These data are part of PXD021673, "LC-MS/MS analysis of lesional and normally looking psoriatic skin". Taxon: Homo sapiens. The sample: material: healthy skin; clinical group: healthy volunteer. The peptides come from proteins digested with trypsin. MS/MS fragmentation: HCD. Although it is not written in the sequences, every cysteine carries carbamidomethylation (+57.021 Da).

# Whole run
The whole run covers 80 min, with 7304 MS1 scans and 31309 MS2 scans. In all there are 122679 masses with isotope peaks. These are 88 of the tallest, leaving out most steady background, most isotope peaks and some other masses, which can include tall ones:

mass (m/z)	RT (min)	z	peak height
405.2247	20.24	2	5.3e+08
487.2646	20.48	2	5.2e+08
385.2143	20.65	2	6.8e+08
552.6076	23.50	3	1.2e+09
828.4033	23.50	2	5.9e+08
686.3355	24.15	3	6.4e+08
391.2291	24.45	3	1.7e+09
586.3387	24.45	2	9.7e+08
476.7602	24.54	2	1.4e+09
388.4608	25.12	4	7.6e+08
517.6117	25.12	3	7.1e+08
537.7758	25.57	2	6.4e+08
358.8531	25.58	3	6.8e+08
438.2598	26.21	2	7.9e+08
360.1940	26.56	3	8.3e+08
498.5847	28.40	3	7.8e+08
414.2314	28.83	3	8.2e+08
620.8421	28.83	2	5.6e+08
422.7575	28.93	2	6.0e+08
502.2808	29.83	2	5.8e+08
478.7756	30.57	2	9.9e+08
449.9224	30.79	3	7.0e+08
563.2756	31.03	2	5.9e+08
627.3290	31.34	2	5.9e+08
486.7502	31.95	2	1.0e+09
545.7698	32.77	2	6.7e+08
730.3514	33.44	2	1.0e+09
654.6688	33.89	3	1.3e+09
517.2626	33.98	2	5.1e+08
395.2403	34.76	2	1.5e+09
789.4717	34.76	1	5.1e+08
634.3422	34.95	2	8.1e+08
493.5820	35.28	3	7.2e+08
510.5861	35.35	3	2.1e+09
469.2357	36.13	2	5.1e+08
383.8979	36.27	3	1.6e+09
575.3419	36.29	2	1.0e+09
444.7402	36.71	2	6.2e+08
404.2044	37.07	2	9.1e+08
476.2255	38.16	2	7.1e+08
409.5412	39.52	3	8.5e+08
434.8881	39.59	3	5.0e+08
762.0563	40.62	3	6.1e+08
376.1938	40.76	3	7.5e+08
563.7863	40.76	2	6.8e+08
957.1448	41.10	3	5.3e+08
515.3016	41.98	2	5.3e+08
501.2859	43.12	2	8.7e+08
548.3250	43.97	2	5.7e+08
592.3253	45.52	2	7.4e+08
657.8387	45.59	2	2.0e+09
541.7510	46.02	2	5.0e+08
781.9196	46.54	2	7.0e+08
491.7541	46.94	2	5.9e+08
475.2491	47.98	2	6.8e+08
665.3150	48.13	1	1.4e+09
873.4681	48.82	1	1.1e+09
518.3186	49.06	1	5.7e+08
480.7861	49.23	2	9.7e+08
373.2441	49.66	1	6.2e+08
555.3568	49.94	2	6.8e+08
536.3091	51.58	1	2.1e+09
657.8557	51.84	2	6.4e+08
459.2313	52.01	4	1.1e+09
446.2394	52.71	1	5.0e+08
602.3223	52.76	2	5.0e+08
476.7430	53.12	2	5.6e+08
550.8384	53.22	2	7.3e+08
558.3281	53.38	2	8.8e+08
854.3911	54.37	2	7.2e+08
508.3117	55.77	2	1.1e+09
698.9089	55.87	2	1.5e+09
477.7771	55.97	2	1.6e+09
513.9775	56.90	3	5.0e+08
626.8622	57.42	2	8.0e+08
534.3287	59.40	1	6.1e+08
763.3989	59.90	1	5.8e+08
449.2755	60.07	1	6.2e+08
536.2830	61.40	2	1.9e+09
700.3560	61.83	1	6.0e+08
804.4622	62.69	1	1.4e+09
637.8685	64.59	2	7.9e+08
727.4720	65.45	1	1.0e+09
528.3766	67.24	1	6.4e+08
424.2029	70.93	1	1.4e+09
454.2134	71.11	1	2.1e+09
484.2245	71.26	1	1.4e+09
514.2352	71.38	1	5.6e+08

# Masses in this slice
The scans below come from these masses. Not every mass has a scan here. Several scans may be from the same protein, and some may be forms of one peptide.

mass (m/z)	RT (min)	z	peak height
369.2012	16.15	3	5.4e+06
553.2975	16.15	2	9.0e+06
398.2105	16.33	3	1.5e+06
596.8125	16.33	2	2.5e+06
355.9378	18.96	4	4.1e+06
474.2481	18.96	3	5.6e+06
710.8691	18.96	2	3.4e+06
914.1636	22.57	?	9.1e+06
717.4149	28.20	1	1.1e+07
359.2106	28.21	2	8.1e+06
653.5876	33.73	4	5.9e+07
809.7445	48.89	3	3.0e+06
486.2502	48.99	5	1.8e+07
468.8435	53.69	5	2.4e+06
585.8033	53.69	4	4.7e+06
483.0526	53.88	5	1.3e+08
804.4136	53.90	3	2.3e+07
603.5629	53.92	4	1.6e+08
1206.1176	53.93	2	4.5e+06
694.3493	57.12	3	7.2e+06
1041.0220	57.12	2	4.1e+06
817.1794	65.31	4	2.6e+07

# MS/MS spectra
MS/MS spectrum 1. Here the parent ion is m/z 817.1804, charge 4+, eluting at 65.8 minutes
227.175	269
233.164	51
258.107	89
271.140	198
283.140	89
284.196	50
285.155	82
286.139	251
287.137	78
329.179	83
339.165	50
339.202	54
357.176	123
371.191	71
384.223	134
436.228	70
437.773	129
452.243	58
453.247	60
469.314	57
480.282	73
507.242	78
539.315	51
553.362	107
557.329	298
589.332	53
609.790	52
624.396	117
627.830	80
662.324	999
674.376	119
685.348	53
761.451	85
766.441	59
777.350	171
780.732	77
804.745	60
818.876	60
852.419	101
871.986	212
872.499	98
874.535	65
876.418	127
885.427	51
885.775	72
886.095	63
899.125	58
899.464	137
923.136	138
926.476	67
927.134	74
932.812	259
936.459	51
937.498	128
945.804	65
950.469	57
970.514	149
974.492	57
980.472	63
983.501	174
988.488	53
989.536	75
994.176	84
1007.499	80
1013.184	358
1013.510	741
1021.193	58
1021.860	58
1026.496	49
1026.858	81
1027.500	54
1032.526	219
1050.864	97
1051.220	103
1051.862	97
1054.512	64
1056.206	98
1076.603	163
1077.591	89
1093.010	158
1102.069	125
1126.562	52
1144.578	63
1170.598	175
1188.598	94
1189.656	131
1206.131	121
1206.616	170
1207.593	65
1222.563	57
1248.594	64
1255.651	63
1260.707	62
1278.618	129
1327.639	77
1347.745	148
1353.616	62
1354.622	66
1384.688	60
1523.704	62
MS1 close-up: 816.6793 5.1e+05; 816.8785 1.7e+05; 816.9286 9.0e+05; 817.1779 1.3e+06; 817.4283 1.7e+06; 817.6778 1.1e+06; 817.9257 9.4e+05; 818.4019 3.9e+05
Assignment: VADALTNAVAHVDDMPNALSALSDLHAHKLR (0.90)
Peak identities: 553.362 [y4], 624.396 [y5 +A], 761.451 [y6 +H], 874.535 [y7 +L], 437.773 [y7^2+], 1076.603 [y9 +SD], 1260.707 [y11 +AL], 1347.745 [y12 +S], 674.376 [y12^2+], 766.441 [y14^2+ +AL], 871.986 [y16^2+ +PN], 937.498 [y17^2+ +M], 1102.069 [y20^2+ +VDD], 1170.598 [y21^2+ +H], 780.732 [y21^3+], 1206.131 [y22^2+ +A], 1255.651 [y23^2+ +V], 899.125 [y25^3+ +NA], 932.812 [y26^3+ +T], 970.514 [y27^3+ +L], 994.176 [y28^3+ +A], 1032.526 [y29^3+ +D], 1056.206 [y30^3+ +A], 286.139 [b3 +VAD], 357.176 [b4 +A], 685.348 [b7 +LTN], 1523.704 [b15], 339.165 [b4-H2O], 452.243 [b5-H2O], 329.179 [a4], 258.107 [internal ADA], 283.140 [internal PNA], 285.155 [internal NAV], 287.137 [internal TNA], 371.191 [internal ADAL], 899.464 [y25^3+ iso1]

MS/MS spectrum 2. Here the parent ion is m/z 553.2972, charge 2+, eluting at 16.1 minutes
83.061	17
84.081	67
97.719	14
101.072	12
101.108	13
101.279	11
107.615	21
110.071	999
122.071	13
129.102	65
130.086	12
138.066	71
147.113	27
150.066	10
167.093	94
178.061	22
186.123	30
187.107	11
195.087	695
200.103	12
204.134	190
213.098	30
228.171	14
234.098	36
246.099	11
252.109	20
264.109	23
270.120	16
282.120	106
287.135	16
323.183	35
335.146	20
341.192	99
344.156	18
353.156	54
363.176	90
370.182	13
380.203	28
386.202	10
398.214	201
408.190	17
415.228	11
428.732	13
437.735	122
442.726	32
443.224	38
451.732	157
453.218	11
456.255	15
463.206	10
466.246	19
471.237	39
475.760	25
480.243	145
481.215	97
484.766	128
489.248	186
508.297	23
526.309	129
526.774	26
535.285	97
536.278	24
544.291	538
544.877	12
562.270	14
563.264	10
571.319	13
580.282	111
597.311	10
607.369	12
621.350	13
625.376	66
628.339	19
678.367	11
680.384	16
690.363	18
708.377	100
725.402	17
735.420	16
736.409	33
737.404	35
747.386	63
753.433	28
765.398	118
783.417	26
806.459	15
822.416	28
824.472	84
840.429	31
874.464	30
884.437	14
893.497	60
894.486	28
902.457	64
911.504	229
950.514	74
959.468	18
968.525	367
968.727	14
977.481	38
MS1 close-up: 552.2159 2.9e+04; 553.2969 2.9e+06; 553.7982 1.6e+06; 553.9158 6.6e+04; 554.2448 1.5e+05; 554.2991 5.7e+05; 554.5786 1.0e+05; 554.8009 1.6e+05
Assignment: HGSAQVKGHGK (0.99)
Peak identities: 147.113 [y1 +K], 204.134 [y2 +G], 341.192 [y3 +H], 398.214 [y4 +G], 526.309 [y5 +K], 625.376 [y6 +V], 753.433 [y7 +Q], 824.472 [y8 +A], 911.504 [y9 +S], 456.255 [y9^2+], 968.525 [y10 +G], 484.766 [y10^2+], 195.087 [b2 +HG], 282.120 [b3 +S], 353.156 [b4 +A], 481.215 [b5 +Q], 580.282 [b6 +V], 708.377 [b7 +K], 765.398 [b8 +G], 902.457 [b9 +H], 451.732 [b9^2+], 480.243 [b10^2+ +G], 129.102 [y1-H2O], 130.086 [y1-NH3], 186.123 [y2-H2O], 187.107 [y2-NH3], 323.183 [y3-H2O], 380.203 [y4-H2O], 736.409 [y7-NH3], 893.497 [y9-H2O], 894.486 [y9-NH3], 950.514 [y10-H2O], 475.760 [y10-H2O^2+], 264.109 [b3-H2O], 335.146 [b4-H2O], 463.206 [b5-H2O], 562.270 [b6-H2O], 690.363 [b7-H2O], 747.386 [b8-H2O], 442.726 [b9-H2O^2+], 443.224 [b9-NH3^2+], 471.237 [b10-H2O^2+], 167.093 [a2], 453.218 [a5], 680.384 [a7], 737.404 [a8], 874.464 [a9], 544.291 [p-H2O^2+], 200.103 [internal AQ], 228.171 [internal VK], 252.109 [internal GHG], 287.135 [internal SAQ], 344.156 [internal GSAQ], 386.202 [internal SAQV], 84.081 [immonium K-NH3], 101.072 [immonium Q], 101.108 [immonium K], 110.071 [immonium H]

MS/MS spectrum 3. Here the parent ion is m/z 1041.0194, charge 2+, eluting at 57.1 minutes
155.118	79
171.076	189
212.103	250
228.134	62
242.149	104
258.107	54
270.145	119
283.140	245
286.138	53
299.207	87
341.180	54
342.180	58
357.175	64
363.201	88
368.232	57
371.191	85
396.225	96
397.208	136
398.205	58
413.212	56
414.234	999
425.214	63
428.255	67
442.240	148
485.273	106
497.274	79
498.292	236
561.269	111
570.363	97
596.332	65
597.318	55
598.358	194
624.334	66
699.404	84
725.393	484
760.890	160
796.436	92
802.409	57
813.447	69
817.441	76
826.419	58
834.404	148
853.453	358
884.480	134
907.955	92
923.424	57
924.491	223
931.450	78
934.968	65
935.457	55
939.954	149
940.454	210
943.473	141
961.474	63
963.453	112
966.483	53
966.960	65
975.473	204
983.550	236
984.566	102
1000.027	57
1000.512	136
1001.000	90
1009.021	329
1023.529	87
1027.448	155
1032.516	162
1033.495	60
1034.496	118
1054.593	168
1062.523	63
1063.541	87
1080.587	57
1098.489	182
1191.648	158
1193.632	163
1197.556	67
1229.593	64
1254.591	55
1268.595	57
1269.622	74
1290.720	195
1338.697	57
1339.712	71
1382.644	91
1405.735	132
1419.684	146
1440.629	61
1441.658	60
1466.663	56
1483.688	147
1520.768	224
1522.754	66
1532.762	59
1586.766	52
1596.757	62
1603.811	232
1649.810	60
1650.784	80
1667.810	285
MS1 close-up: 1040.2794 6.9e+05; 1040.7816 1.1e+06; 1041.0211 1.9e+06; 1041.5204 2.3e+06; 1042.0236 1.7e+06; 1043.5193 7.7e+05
Assignment: KVADALTNAVAHVDDM[Oxidation]PNAL (0.95); alternatively KVADALTNAVAHVDDMP[Oxidation]NAL (0.05)
Peak identities for the leading candidate: 561.269 [y5], 1027.448 [y9], 1098.489 [y10 +A], 1197.556 [y11 +V], 1268.595 [y12 +A], 1382.644 [y13 +N], 1483.688 [y14 +T], 1596.757 [y15 +L], 299.207 [b3 +KVA], 414.234 [b4 +D], 485.273 [b5 +A], 598.358 [b6 +L], 699.404 [b7 +T], 813.447 [b8 +N], 884.480 [b9 +A], 983.550 [b10 +V], 1054.593 [b11 +A], 1191.648 [b12 +H], 596.332 [b12^2+], 1290.720 [b13 +V], 1405.735 [b14 +D], 1520.768 [b15 +D], 760.890 [b15^2+], 1667.810 [b16 +M[Oxidation]], 834.404 [b16^2+], 939.954 [b18^2+ +PN], 975.473 [b19^2+ +A], 497.274 [y5-CH4SO], 963.453 [y9-CH4SO], 1034.496 [y10-CH4SO], 1419.684 [y14-CH4SO], 1466.663 [y14-NH3], 1532.762 [y15-CH4SO], 1603.811 [y16-CH4SO], 396.225 [b4-H2O], 397.208 [b4-NH3], 1649.810 [b16-H2O], 1650.784 [b16-NH3], 931.450 [b18-NH3^2+], 966.960 [b19-NH3^2+], 570.363 [a6], 1009.021 [p-CH4SO^2+], 1032.516 [p-NH3^2+], 212.103 [internal PN], 242.149 [internal AVA], 258.107 [internal ADA], 283.140 [internal PNA], 286.138 [internal VAD], 357.175 [internal VADA], 371.191 [internal ADAL], 940.454 [b18^2+ iso1]

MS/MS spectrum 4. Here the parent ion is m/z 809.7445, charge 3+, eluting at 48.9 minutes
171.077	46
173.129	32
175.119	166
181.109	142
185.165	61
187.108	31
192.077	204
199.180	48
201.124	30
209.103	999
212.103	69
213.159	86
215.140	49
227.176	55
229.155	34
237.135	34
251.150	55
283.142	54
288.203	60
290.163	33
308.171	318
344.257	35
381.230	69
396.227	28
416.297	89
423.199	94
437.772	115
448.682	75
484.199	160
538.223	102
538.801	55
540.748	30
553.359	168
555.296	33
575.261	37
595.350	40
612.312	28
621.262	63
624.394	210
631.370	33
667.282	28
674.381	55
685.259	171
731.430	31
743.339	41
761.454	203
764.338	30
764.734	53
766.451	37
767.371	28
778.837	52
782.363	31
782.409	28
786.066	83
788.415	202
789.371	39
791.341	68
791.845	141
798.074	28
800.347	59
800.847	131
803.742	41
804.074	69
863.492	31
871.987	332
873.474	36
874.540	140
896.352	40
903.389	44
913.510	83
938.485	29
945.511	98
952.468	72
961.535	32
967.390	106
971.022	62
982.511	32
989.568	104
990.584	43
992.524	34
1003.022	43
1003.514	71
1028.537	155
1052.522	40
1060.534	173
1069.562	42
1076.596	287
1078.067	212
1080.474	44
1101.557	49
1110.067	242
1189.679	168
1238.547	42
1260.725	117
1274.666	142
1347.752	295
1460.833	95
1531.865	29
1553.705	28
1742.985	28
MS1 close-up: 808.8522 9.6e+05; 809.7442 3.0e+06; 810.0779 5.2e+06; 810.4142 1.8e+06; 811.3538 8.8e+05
Compared with scan 1, the neutral mass is about 838.48 Da lighter. The peaks in common include scan 1's y7, y7^2+, y9, y11, y12, y12^2+, y14^2+ and y16^2+.
Assignment: AHVDDM[Oxidation]PNALSALSDLHAHKLR (0.99)
Peak identities: 175.119 [y1 +R], 288.203 [y2 +L], 416.297 [y3 +K], 553.359 [y4 +H], 624.394 [y5 +A], 761.454 [y6 +H], 381.230 [y6^2+], 874.540 [y7 +L], 437.772 [y7^2+], 989.568 [y8 +D], 1076.596 [y9 +S], 538.801 [y9^2+], 1189.679 [y10 +L], 595.350 [y10^2+], 1260.725 [y11 +A], 1347.752 [y12 +S], 674.381 [y12^2+], 1460.833 [y13 +L], 1531.865 [y14 +A], 766.451 [y14^2+], 1742.985 [y16 +PN], 871.987 [y16^2+], 945.511 [y17^2+ +M[Oxidation]], 1003.022 [y18^2+ +D], 1060.534 [y19^2+ +D], 1110.067 [y20^2+ +V], 786.066 [y21^3+ +H], 209.103 [b2 +AH], 308.171 [b3 +V], 423.199 [b4 +D], 212.103 [b4^2+], 538.223 [b5 +D], 685.259 [b6 +M[Oxidation]], 896.352 [b8 +PN], 448.682 [b8^2+], 967.390 [b9 +A], 484.199 [b9^2+], 1080.474 [b10 +L], 540.748 [b10^2+], 1238.547 [b12 +SA], 1553.705 [b15 +LSD], 913.510 [y17-CH4SO^2+], 971.022 [y18-CH4SO^2+], 1028.537 [y19-CH4SO^2+], 1078.067 [y20-CH4SO^2+], 1101.557 [y20-NH3^2+], 290.163 [b3-H2O], 621.262 [b6-CH4SO], 903.389 [b9-CH4SO], 575.261 [b11-H2O^2+], 181.109 [a2], 788.415 [p-CH4SO^3+], 803.742 [p-H2O^3+], 804.074 [p-NH3^3+], 173.129 [internal LS-CO], 201.124 [internal LS], 237.135 [internal HV], 251.150 [internal LH], 283.142 [internal PNA], 396.227 [internal PNAL]

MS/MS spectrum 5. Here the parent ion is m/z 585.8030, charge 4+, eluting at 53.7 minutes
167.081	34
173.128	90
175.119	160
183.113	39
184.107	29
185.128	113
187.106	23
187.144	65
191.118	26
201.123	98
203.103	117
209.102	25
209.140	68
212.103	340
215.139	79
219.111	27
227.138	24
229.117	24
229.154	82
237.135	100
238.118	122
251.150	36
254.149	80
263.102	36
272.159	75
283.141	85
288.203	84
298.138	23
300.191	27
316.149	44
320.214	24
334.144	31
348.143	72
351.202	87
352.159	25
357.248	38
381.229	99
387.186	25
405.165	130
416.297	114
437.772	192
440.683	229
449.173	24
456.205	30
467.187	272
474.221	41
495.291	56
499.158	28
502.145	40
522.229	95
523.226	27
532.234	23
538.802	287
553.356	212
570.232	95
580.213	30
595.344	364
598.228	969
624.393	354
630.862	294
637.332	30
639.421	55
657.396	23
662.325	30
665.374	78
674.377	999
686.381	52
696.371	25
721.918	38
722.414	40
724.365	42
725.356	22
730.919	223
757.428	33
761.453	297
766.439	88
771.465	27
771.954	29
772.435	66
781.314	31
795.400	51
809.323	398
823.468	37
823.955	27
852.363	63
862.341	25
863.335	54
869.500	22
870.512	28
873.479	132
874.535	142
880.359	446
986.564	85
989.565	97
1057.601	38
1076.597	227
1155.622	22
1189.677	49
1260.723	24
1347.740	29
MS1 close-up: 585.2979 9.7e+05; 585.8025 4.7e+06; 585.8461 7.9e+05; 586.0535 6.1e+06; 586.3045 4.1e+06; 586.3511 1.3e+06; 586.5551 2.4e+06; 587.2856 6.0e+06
Compared with scan 1, the neutral mass is about 925.51 Da lighter. Shared peaks include scan 1's y6, y7, y7^2+, y9, y11, y12, y12^2+ and y14^2+.
Assignment: HVDDMPNALSALSDLHAHKLR (0.99)
Peak identities: 175.119 [y1 +R], 288.203 [y2 +L], 416.297 [y3 +K], 553.356 [y4 +H], 624.393 [y5 +A], 761.453 [y6 +H], 381.229 [y6^2+], 874.535 [y7 +L], 437.772 [y7^2+], 989.565 [y8 +D], 1076.597 [y9 +S], 538.802 [y9^2+], 1189.677 [y10 +L], 595.344 [y10^2+], 1260.723 [y11 +A], 630.862 [y11^2+], 1347.740 [y12 +S], 674.377 [y12^2+], 730.919 [y13^2+ +L], 766.439 [y14^2+ +A], 237.135 [b2 +HV], 352.159 [b3 +D], 467.187 [b4 +D], 598.228 [b5 +M], 348.143 [b6^2+ +P], 809.323 [b7 +N], 405.165 [b7^2+], 880.359 [b8 +A], 440.683 [b8^2+], 665.374 [y12-H2O^2+], 721.918 [y13-H2O^2+], 757.428 [y14-H2O^2+], 449.173 [b4-H2O], 580.213 [b5-H2O], 863.335 [b8-NH3], 532.234 [b10-NH3^2+], 209.140 [a2], 570.232 [a5], 852.363 [a8], 173.128 [internal LS-CO], 183.113 [internal LS-H2O], 184.107 [internal PN-CO], 185.128 [internal AL], 201.123 [internal LS], 209.102 [internal HA], 212.103 [internal PN], 229.117 [internal DL], 251.150 [internal LH], 254.149 [internal ALS-H2O], 272.159 [internal ALS], 283.141 [internal PNA], 298.138 [internal LSD-H2O], 316.149 [internal LSD], 387.186 [internal ALSD], 722.414 [y13-H2O^2+ iso1]

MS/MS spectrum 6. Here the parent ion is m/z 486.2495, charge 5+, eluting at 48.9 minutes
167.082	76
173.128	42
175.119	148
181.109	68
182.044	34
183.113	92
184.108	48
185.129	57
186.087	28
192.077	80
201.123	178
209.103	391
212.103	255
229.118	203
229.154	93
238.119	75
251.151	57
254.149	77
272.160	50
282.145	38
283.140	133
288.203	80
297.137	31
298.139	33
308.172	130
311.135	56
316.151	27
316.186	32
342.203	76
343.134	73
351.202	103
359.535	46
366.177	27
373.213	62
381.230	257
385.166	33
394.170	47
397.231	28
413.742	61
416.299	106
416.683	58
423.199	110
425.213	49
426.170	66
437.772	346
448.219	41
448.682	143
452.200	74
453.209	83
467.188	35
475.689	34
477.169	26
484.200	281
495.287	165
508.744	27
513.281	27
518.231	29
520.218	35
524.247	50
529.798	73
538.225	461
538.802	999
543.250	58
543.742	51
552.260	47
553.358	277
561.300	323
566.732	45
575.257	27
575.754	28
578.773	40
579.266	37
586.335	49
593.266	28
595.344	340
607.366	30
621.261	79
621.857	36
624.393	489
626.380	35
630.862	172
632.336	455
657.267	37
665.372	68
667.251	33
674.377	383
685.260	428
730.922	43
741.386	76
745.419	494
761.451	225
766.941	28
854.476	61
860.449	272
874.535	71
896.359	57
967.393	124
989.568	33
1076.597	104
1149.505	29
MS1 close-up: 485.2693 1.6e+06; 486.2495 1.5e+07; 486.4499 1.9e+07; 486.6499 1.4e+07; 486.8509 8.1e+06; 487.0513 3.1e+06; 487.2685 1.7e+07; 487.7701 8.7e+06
The same neutral mass as scan 4, at another charge and at about the same time. Shared peaks include that scan's y6^2+, y7, y7^2+, y8, y9, y9^2+, y10^2+ and y12^2+.
Assignment: AHVDDM[Oxidation]PNALSALSDLHAHKLR (0.99)
Peak identities: 175.119 [y1 +R], 288.203 [y2 +L], 416.299 [y3 +K], 553.358 [y4 +H], 624.393 [y5 +A], 761.451 [y6 +H], 381.230 [y6^2+], 874.535 [y7 +L], 437.772 [y7^2+], 989.568 [y8 +D], 495.287 [y8^2+], 1076.597 [y9 +S], 538.802 [y9^2+], 359.535 [y9^3+], 595.344 [y10^2+ +L], 397.231 [y10^3+], 630.862 [y11^2+ +A], 674.377 [y12^2+ +S], 730.922 [y13^2+ +L], 209.103 [b2 +AH], 308.172 [b3 +V], 423.199 [b4 +D], 212.103 [b4^2+], 538.225 [b5 +D], 685.260 [b6 +M[Oxidation]], 343.134 [b6^2+], 896.359 [b8 +PN], 448.682 [b8^2+], 967.393 [b9 +A], 484.200 [b9^2+], 607.366 [y5-NH3], 529.798 [y9-H2O^2+], 586.335 [y10-H2O^2+], 621.857 [y11-H2O^2+], 665.372 [y12-H2O^2+], 520.218 [b5-H2O], 621.261 [b6-CH4SO], 667.251 [b6-H2O], 475.689 [b9-NH3^2+], 1149.505 [b11-H2O], 575.257 [b11-H2O^2+], 181.109 [a2], 657.267 [a6], 173.128 [internal LS-CO], 183.113 [internal LS-H2O], 185.129 [internal AL], 186.087 [internal NA], 201.123 [internal LS], 229.118 [internal DL], 251.151 [internal LH], 254.149 [internal ALS-H2O], 272.160 [internal ALS], 283.140 [internal PNA], 298.139 [internal LSD-H2O], 316.151 [internal LSD], 366.177 [internal DLH], 453.209 [internal SDLH], 467.188 [internal HVDD], 575.754 [b11-H2O^2+ iso1]

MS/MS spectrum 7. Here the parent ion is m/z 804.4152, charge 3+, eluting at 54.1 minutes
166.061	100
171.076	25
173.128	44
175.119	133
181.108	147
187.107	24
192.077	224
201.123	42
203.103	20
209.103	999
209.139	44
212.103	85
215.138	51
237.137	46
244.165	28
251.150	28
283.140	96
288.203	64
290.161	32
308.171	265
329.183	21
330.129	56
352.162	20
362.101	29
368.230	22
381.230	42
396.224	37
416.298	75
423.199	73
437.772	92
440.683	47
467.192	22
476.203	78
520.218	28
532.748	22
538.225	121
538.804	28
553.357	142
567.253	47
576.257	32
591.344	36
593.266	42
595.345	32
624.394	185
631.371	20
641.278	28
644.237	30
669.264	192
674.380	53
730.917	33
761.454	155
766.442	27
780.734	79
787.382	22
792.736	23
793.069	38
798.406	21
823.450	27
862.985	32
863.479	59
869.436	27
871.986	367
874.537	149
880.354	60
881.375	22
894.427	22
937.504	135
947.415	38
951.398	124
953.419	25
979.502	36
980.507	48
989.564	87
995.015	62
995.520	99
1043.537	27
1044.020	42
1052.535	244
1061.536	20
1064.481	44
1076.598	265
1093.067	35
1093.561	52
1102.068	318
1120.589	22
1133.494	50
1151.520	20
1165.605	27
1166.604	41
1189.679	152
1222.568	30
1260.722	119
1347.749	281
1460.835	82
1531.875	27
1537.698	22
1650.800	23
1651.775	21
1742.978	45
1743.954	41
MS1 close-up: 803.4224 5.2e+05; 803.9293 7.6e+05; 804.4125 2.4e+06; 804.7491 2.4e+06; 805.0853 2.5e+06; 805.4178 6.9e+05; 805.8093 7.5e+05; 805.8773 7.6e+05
Relative to scan 6, this peptide measures about 15.99 Da lighter. The peaks in common include that scan's y7, y7^2+, y8, y9, y9^2+, y10^2+, y12^2+ and y13^2+. Moved by the same mass, divided by the ion's charge: that scan's b6 to 669.264, b8 to 880.354, b8^2+ to 440.683, b9 to 951.398, b9^2+ to 476.203.
Assignment: AHVDDMPNALSALSDLHAHKLR (0.99)
Peak identities: 175.119 [y1 +R], 288.203 [y2 +L], 416.298 [y3 +K], 553.357 [y4 +H], 624.394 [y5 +A], 761.454 [y6 +H], 381.230 [y6^2+], 874.537 [y7 +L], 437.772 [y7^2+], 989.564 [y8 +D], 1076.598 [y9 +S], 538.804 [y9^2+], 1189.679 [y10 +L], 595.345 [y10^2+], 1260.722 [y11 +A], 1347.749 [y12 +S], 674.380 [y12^2+], 1460.835 [y13 +L], 730.917 [y13^2+], 1531.875 [y14 +A], 766.442 [y14^2+], 823.450 [y15^2+ +N], 1742.978 [y16 +P], 871.986 [y16^2+], 937.504 [y17^2+ +M], 995.015 [y18^2+ +D], 1052.535 [y19^2+ +D], 1102.068 [y20^2+ +V], 780.734 [y21^3+ +H], 209.103 [b2 +AH], 308.171 [b3 +V], 423.199 [b4 +D], 212.103 [b4^2+], 538.225 [b5 +D], 669.264 [b6 +M], 880.354 [b8 +PN], 440.683 [b8^2+], 951.398 [b9 +A], 476.203 [b9^2+], 1064.481 [b10 +L], 532.748 [b10^2+], 1151.520 [b11 +S], 576.257 [b11^2+], 1537.698 [b15], 894.427 [b17^2+ +LH], 862.985 [y16-H2O^2+], 863.479 [y16-NH3^2+], 1043.537 [y19-H2O^2+], 1044.020 [y19-NH3^2+], 1093.067 [y20-H2O^2+], 1093.561 [y20-NH3^2+], 290.161 [b3-H2O], 520.218 [b5-H2O], 467.192 [b9-H2O^2+], 1133.494 [b11-H2O], 567.253 [b11-H2O^2+], 181.108 [a2], 798.406 [p-H2O^3+], 173.128 [internal LS-CO], 201.123 [internal LS], 209.139 [internal HV-CO], 237.137 [internal HV], 251.150 [internal LH], 283.140 [internal PNA], 330.129 [internal VDD], 352.162 [internal HVD], 362.101 [internal DDM], 396.224 [internal PNAL], 995.520 [y18^2+ iso1]

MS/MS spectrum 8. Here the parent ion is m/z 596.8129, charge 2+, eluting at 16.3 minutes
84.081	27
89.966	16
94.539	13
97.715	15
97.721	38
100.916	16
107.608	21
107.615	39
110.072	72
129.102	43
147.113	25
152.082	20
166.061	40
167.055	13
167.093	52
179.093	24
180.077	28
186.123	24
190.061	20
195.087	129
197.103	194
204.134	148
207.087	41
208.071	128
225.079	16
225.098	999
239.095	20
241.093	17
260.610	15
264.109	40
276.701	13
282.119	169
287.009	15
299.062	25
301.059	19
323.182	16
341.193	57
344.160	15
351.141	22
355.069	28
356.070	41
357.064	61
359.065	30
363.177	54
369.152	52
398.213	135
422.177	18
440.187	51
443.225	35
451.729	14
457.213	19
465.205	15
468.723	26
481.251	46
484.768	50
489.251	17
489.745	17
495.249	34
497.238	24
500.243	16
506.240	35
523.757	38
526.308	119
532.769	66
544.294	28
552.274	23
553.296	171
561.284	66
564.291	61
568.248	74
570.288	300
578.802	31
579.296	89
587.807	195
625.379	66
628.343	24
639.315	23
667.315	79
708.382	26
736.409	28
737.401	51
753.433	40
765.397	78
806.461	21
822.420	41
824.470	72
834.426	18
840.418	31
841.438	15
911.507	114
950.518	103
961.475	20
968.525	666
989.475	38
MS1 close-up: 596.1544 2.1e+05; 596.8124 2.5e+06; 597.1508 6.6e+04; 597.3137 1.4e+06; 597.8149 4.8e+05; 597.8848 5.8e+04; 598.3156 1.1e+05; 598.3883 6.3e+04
Against scan 2, this peptide measures about 87.03 Da heavier. Shared peaks include scan 2's y4, y5, y6, y7, y8, y9, y10 and y10^2+. Moved by the same mass: that scan's b2 to 282.119 (b3 here), b3 to 369.152 (b4 here), b4 to 440.187 (b5 here), b5 to 568.248 (b6 here), b6 to 667.315 (b7 here).
Assignment: SHGSAQVKGHGK (0.99)
Peak identities: 147.113 [y1 +K], 204.134 [y2 +G], 341.193 [y3 +H], 398.213 [y4 +G], 526.308 [y5 +K], 625.379 [y6 +V], 753.433 [y7 +Q], 824.470 [y8 +A], 911.507 [y9 +S], 968.525 [y10 +G], 484.768 [y10^2+], 553.296 [y11^2+ +H], 225.098 [b2 +SH], 282.119 [b3 +G], 369.152 [b4 +S], 440.187 [b5 +A], 568.248 [b6 +Q], 667.315 [b7 +V], 495.249 [b10^2+ +KGH], 523.757 [b11^2+ +G], 129.102 [y1-H2O], 186.123 [y2-H2O], 323.182 [y3-H2O], 736.409 [y7-NH3], 950.518 [y10-H2O], 544.294 [y11-H2O^2+], 207.087 [b2-H2O], 264.109 [b3-H2O], 351.141 [b4-H2O], 422.177 [b5-H2O], 834.426 [b9-H2O], 197.103 [a2], 587.807 [p-H2O^2+], 167.093 [internal HG-CO], 195.087 [internal HG], 84.081 [immonium K-NH3], 110.072 [immonium H]

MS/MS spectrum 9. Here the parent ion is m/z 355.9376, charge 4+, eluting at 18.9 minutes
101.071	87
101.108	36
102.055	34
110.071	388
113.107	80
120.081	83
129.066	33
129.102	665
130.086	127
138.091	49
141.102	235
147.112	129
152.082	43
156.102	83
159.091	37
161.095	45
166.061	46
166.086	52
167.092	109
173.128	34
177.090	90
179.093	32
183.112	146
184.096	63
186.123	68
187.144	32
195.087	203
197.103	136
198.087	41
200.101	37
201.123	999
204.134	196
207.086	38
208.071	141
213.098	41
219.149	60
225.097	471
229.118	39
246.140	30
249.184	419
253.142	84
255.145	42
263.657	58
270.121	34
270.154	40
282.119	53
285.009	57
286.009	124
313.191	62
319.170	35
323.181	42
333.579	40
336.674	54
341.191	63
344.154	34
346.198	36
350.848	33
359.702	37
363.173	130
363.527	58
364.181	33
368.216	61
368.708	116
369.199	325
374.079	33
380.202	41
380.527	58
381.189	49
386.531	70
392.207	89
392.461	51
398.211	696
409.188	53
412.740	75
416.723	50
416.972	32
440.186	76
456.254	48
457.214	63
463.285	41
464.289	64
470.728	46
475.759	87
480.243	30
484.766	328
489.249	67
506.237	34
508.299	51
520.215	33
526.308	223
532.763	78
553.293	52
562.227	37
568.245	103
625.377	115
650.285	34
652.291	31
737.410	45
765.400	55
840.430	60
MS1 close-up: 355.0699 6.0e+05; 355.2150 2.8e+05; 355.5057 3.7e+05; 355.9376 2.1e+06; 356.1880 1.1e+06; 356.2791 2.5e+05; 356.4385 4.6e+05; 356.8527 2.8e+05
Against scan 8, this peptide measures about 228.11 Da heavier. The peaks in common include scan 8's y1, y2, y3, y4, y5, y6, y10^2+ and y11^2+.
Assignment: DLSHGSAQVKGHGK (0.99)
Peak identities: 147.112 [y1 +K], 204.134 [y2 +G], 341.191 [y3 +H], 398.211 [y4 +G], 526.308 [y5 +K], 263.657 [y5^2+], 625.377 [y6 +V], 313.191 [y6^2+], 412.740 [y8^2+ +AQ], 456.254 [y9^2+ +S], 484.766 [y10^2+ +G], 553.293 [y11^2+ +H], 369.199 [y11^3+], 229.118 [b2 +DL], 129.102 [y1-H2O], 130.086 [y1-NH3], 186.123 [y2-H2O], 323.181 [y3-H2O], 380.202 [y4-H2O], 381.189 [y4-NH3], 255.145 [y5-NH3^2+], 368.708 [y7-NH3^2+], 475.759 [y10-H2O^2+], 650.285 [b7-H2O], 201.123 [a2], 167.092 [internal HG-CO], 195.087 [internal HG], 197.103 [internal SH-CO], 200.101 [internal AQ], 207.086 [internal SH-H2O], 225.097 [internal SH], 282.119 [internal SHG], 344.154 [internal GSAQ], 101.071 [immonium Q], 101.108 [immonium K], 110.071 [immonium H]

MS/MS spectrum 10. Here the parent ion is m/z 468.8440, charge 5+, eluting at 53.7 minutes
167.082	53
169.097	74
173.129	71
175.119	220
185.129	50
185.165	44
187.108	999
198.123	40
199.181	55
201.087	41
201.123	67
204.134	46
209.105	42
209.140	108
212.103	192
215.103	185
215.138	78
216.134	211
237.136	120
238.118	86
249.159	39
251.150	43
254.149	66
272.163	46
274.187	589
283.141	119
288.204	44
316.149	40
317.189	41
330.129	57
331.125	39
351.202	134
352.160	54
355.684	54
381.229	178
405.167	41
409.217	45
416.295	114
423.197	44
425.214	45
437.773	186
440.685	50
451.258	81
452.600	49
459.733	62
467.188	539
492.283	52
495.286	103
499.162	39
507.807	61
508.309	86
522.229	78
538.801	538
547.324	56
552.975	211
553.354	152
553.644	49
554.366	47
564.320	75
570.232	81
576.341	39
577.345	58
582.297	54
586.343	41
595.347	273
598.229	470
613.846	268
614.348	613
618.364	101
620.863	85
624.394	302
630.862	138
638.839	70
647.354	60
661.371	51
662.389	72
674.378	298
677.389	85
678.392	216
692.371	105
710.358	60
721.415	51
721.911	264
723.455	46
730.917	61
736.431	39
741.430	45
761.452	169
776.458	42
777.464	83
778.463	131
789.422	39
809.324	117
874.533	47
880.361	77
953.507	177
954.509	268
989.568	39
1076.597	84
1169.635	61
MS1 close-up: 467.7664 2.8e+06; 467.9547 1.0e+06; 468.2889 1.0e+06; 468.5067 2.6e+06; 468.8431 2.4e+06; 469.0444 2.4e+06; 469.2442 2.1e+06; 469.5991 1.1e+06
Same neutral mass as scan 5, at another charge and at about the same time. The peaks in common include that scan's y7^2+, y8, y9, y9^2+, y10^2+, y11^2+, y12^2+ and y13^2+.
Assignment: HVDDMPNALSALSDLHAHKLR (0.99)
Peak identities: 175.119 [y1 +R], 288.204 [y2 +L], 416.295 [y3 +K], 553.354 [y4 +H], 624.394 [y5 +A], 761.452 [y6 +H], 381.229 [y6^2+], 874.533 [y7 +L], 437.773 [y7^2+], 989.568 [y8 +D], 495.286 [y8^2+], 1076.597 [y9 +S], 538.801 [y9^2+], 595.347 [y10^2+ +L], 630.862 [y11^2+ +A], 674.378 [y12^2+ +S], 730.917 [y13^2+ +L], 237.136 [b2 +HV], 352.160 [b3 +D], 467.188 [b4 +D], 598.229 [b5 +M], 809.324 [b7 +PN], 405.167 [b7^2+], 880.361 [b8 +A], 440.685 [b8^2+], 586.343 [y10-H2O^2+], 721.911 [y13-H2O^2+], 209.140 [a2], 570.232 [a5], 283.141 [internal PNA], 316.149 [internal LSD], 330.129 [internal VDD]

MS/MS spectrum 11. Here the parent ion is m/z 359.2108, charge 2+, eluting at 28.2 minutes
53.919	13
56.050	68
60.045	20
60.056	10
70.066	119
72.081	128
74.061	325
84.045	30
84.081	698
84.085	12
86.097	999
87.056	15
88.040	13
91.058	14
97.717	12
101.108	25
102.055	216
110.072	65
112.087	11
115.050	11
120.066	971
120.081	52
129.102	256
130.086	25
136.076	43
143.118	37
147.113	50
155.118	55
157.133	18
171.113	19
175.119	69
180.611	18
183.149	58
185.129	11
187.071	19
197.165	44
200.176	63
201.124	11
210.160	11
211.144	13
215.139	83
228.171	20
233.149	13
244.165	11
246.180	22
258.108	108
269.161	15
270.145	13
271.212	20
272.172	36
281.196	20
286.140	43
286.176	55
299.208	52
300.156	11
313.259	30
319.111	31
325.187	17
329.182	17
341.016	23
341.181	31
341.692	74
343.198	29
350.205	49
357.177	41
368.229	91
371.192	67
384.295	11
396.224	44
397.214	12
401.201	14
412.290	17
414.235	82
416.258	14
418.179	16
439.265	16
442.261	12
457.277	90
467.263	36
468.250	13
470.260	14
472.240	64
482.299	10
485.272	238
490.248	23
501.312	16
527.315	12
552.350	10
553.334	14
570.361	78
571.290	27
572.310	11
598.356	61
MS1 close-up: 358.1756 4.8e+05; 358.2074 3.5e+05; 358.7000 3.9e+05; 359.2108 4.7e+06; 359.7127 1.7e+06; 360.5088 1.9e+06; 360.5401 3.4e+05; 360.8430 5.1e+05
Against scan 3, this peptide measures about 1363.62 Da lighter. Recurring here: that scan's b3, b4, b5 and b6. Shifted by that mass: that scan's y14 to 120.066 (y1 here).
Assignment: KVADALT (0.95)
Peak identities: 120.066 [y1 +T], 233.149 [y2 +L], 490.248 [y5 +ADA], 228.171 [b2 +KV], 299.208 [b3 +A], 414.235 [b4 +D], 485.272 [b5 +A], 598.356 [b6 +L], 102.055 [y1-H2O], 215.139 [y2-H2O], 286.176 [y3-H2O], 401.201 [y4-H2O], 472.240 [y5-H2O], 210.160 [b2-H2O], 211.144 [b2-NH3], 281.196 [b3-H2O], 396.224 [b4-H2O], 467.263 [b5-H2O], 468.250 [b5-NH3], 101.108 [a1], 200.176 [a2], 271.212 [a3], 457.277 [a5], 570.361 [a6], 350.205 [p-H2O^2+], 143.118 [internal VA-CO], 157.133 [internal AL-CO], 171.113 [internal VA], 185.129 [internal AL], 187.071 [internal AD], 258.108 [internal ADA], 286.140 [internal VAD], 300.156 [internal DAL], 357.177 [internal VADA], 371.192 [internal ADAL], 72.081 [immonium V], 74.061 [immonium T], 84.081 [immonium K-NH3], 86.097 [immonium L/I], 88.040 [immonium D]

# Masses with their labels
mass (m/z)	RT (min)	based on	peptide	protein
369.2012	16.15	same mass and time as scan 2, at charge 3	HGSAQVKGHGK	HBA1 (or a close relative)
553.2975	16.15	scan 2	HGSAQVKGHGK	HBA1 (or a close relative)
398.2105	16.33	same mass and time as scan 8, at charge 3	SHGSAQVKGHGK	HBA1 (or a close relative)
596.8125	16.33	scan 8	SHGSAQVKGHGK	HBA1 (or a close relative)
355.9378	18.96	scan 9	DLSHGSAQVKGHGK	HBA1 (or a close relative)
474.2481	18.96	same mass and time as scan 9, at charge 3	DLSHGSAQVKGHGK	HBA1 (or a close relative)
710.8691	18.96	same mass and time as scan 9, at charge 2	DLSHGSAQVKGHGK	HBA1 (or a close relative)
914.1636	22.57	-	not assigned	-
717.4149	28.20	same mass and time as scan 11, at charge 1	KVADALT	HBA1 (or a close relative)
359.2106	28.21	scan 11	KVADALT	HBA1 (or a close relative)
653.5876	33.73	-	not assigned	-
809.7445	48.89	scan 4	AHVDDM[Oxidation]PNALSALSDLHAHKLR	HBA1 (or a close relative)
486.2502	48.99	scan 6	AHVDDM[Oxidation]PNALSALSDLHAHKLR	HBA1 (or a close relative)
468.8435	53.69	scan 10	HVDDMPNALSALSDLHAHKLR	HBA1 (or a close relative)
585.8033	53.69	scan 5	HVDDMPNALSALSDLHAHKLR	HBA1 (or a close relative)
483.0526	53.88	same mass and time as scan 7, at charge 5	AHVDDMPNALSALSDLHAHKLR	HBA1 (or a close relative)
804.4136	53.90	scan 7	AHVDDMPNALSALSDLHAHKLR	HBA1 (or a close relative)
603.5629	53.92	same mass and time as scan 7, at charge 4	AHVDDMPNALSALSDLHAHKLR	HBA1 (or a close relative)
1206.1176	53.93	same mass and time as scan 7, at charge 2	AHVDDMPNALSALSDLHAHKLR	HBA1 (or a close relative)
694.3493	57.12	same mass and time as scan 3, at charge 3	KVADALTNAVAHVDDM[Oxidation]PNAL (site uncertain)	HBA1 (or a close relative)
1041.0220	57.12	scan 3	KVADALTNAVAHVDDM[Oxidation]PNAL (site uncertain)	HBA1 (or a close relative)
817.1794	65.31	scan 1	VADALTNAVAHVDDMPNALSALSDLHAHKLR	HBA1 (or a close relative)

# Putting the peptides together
- Scans 1, 2, 3, 4, 5, 6, 7, 8, 9, 10 and 11: 8 peptides of Hemoglobin subunit alpha (HBA1, P69905). These scans cover residues 48-93 of its 142 residues.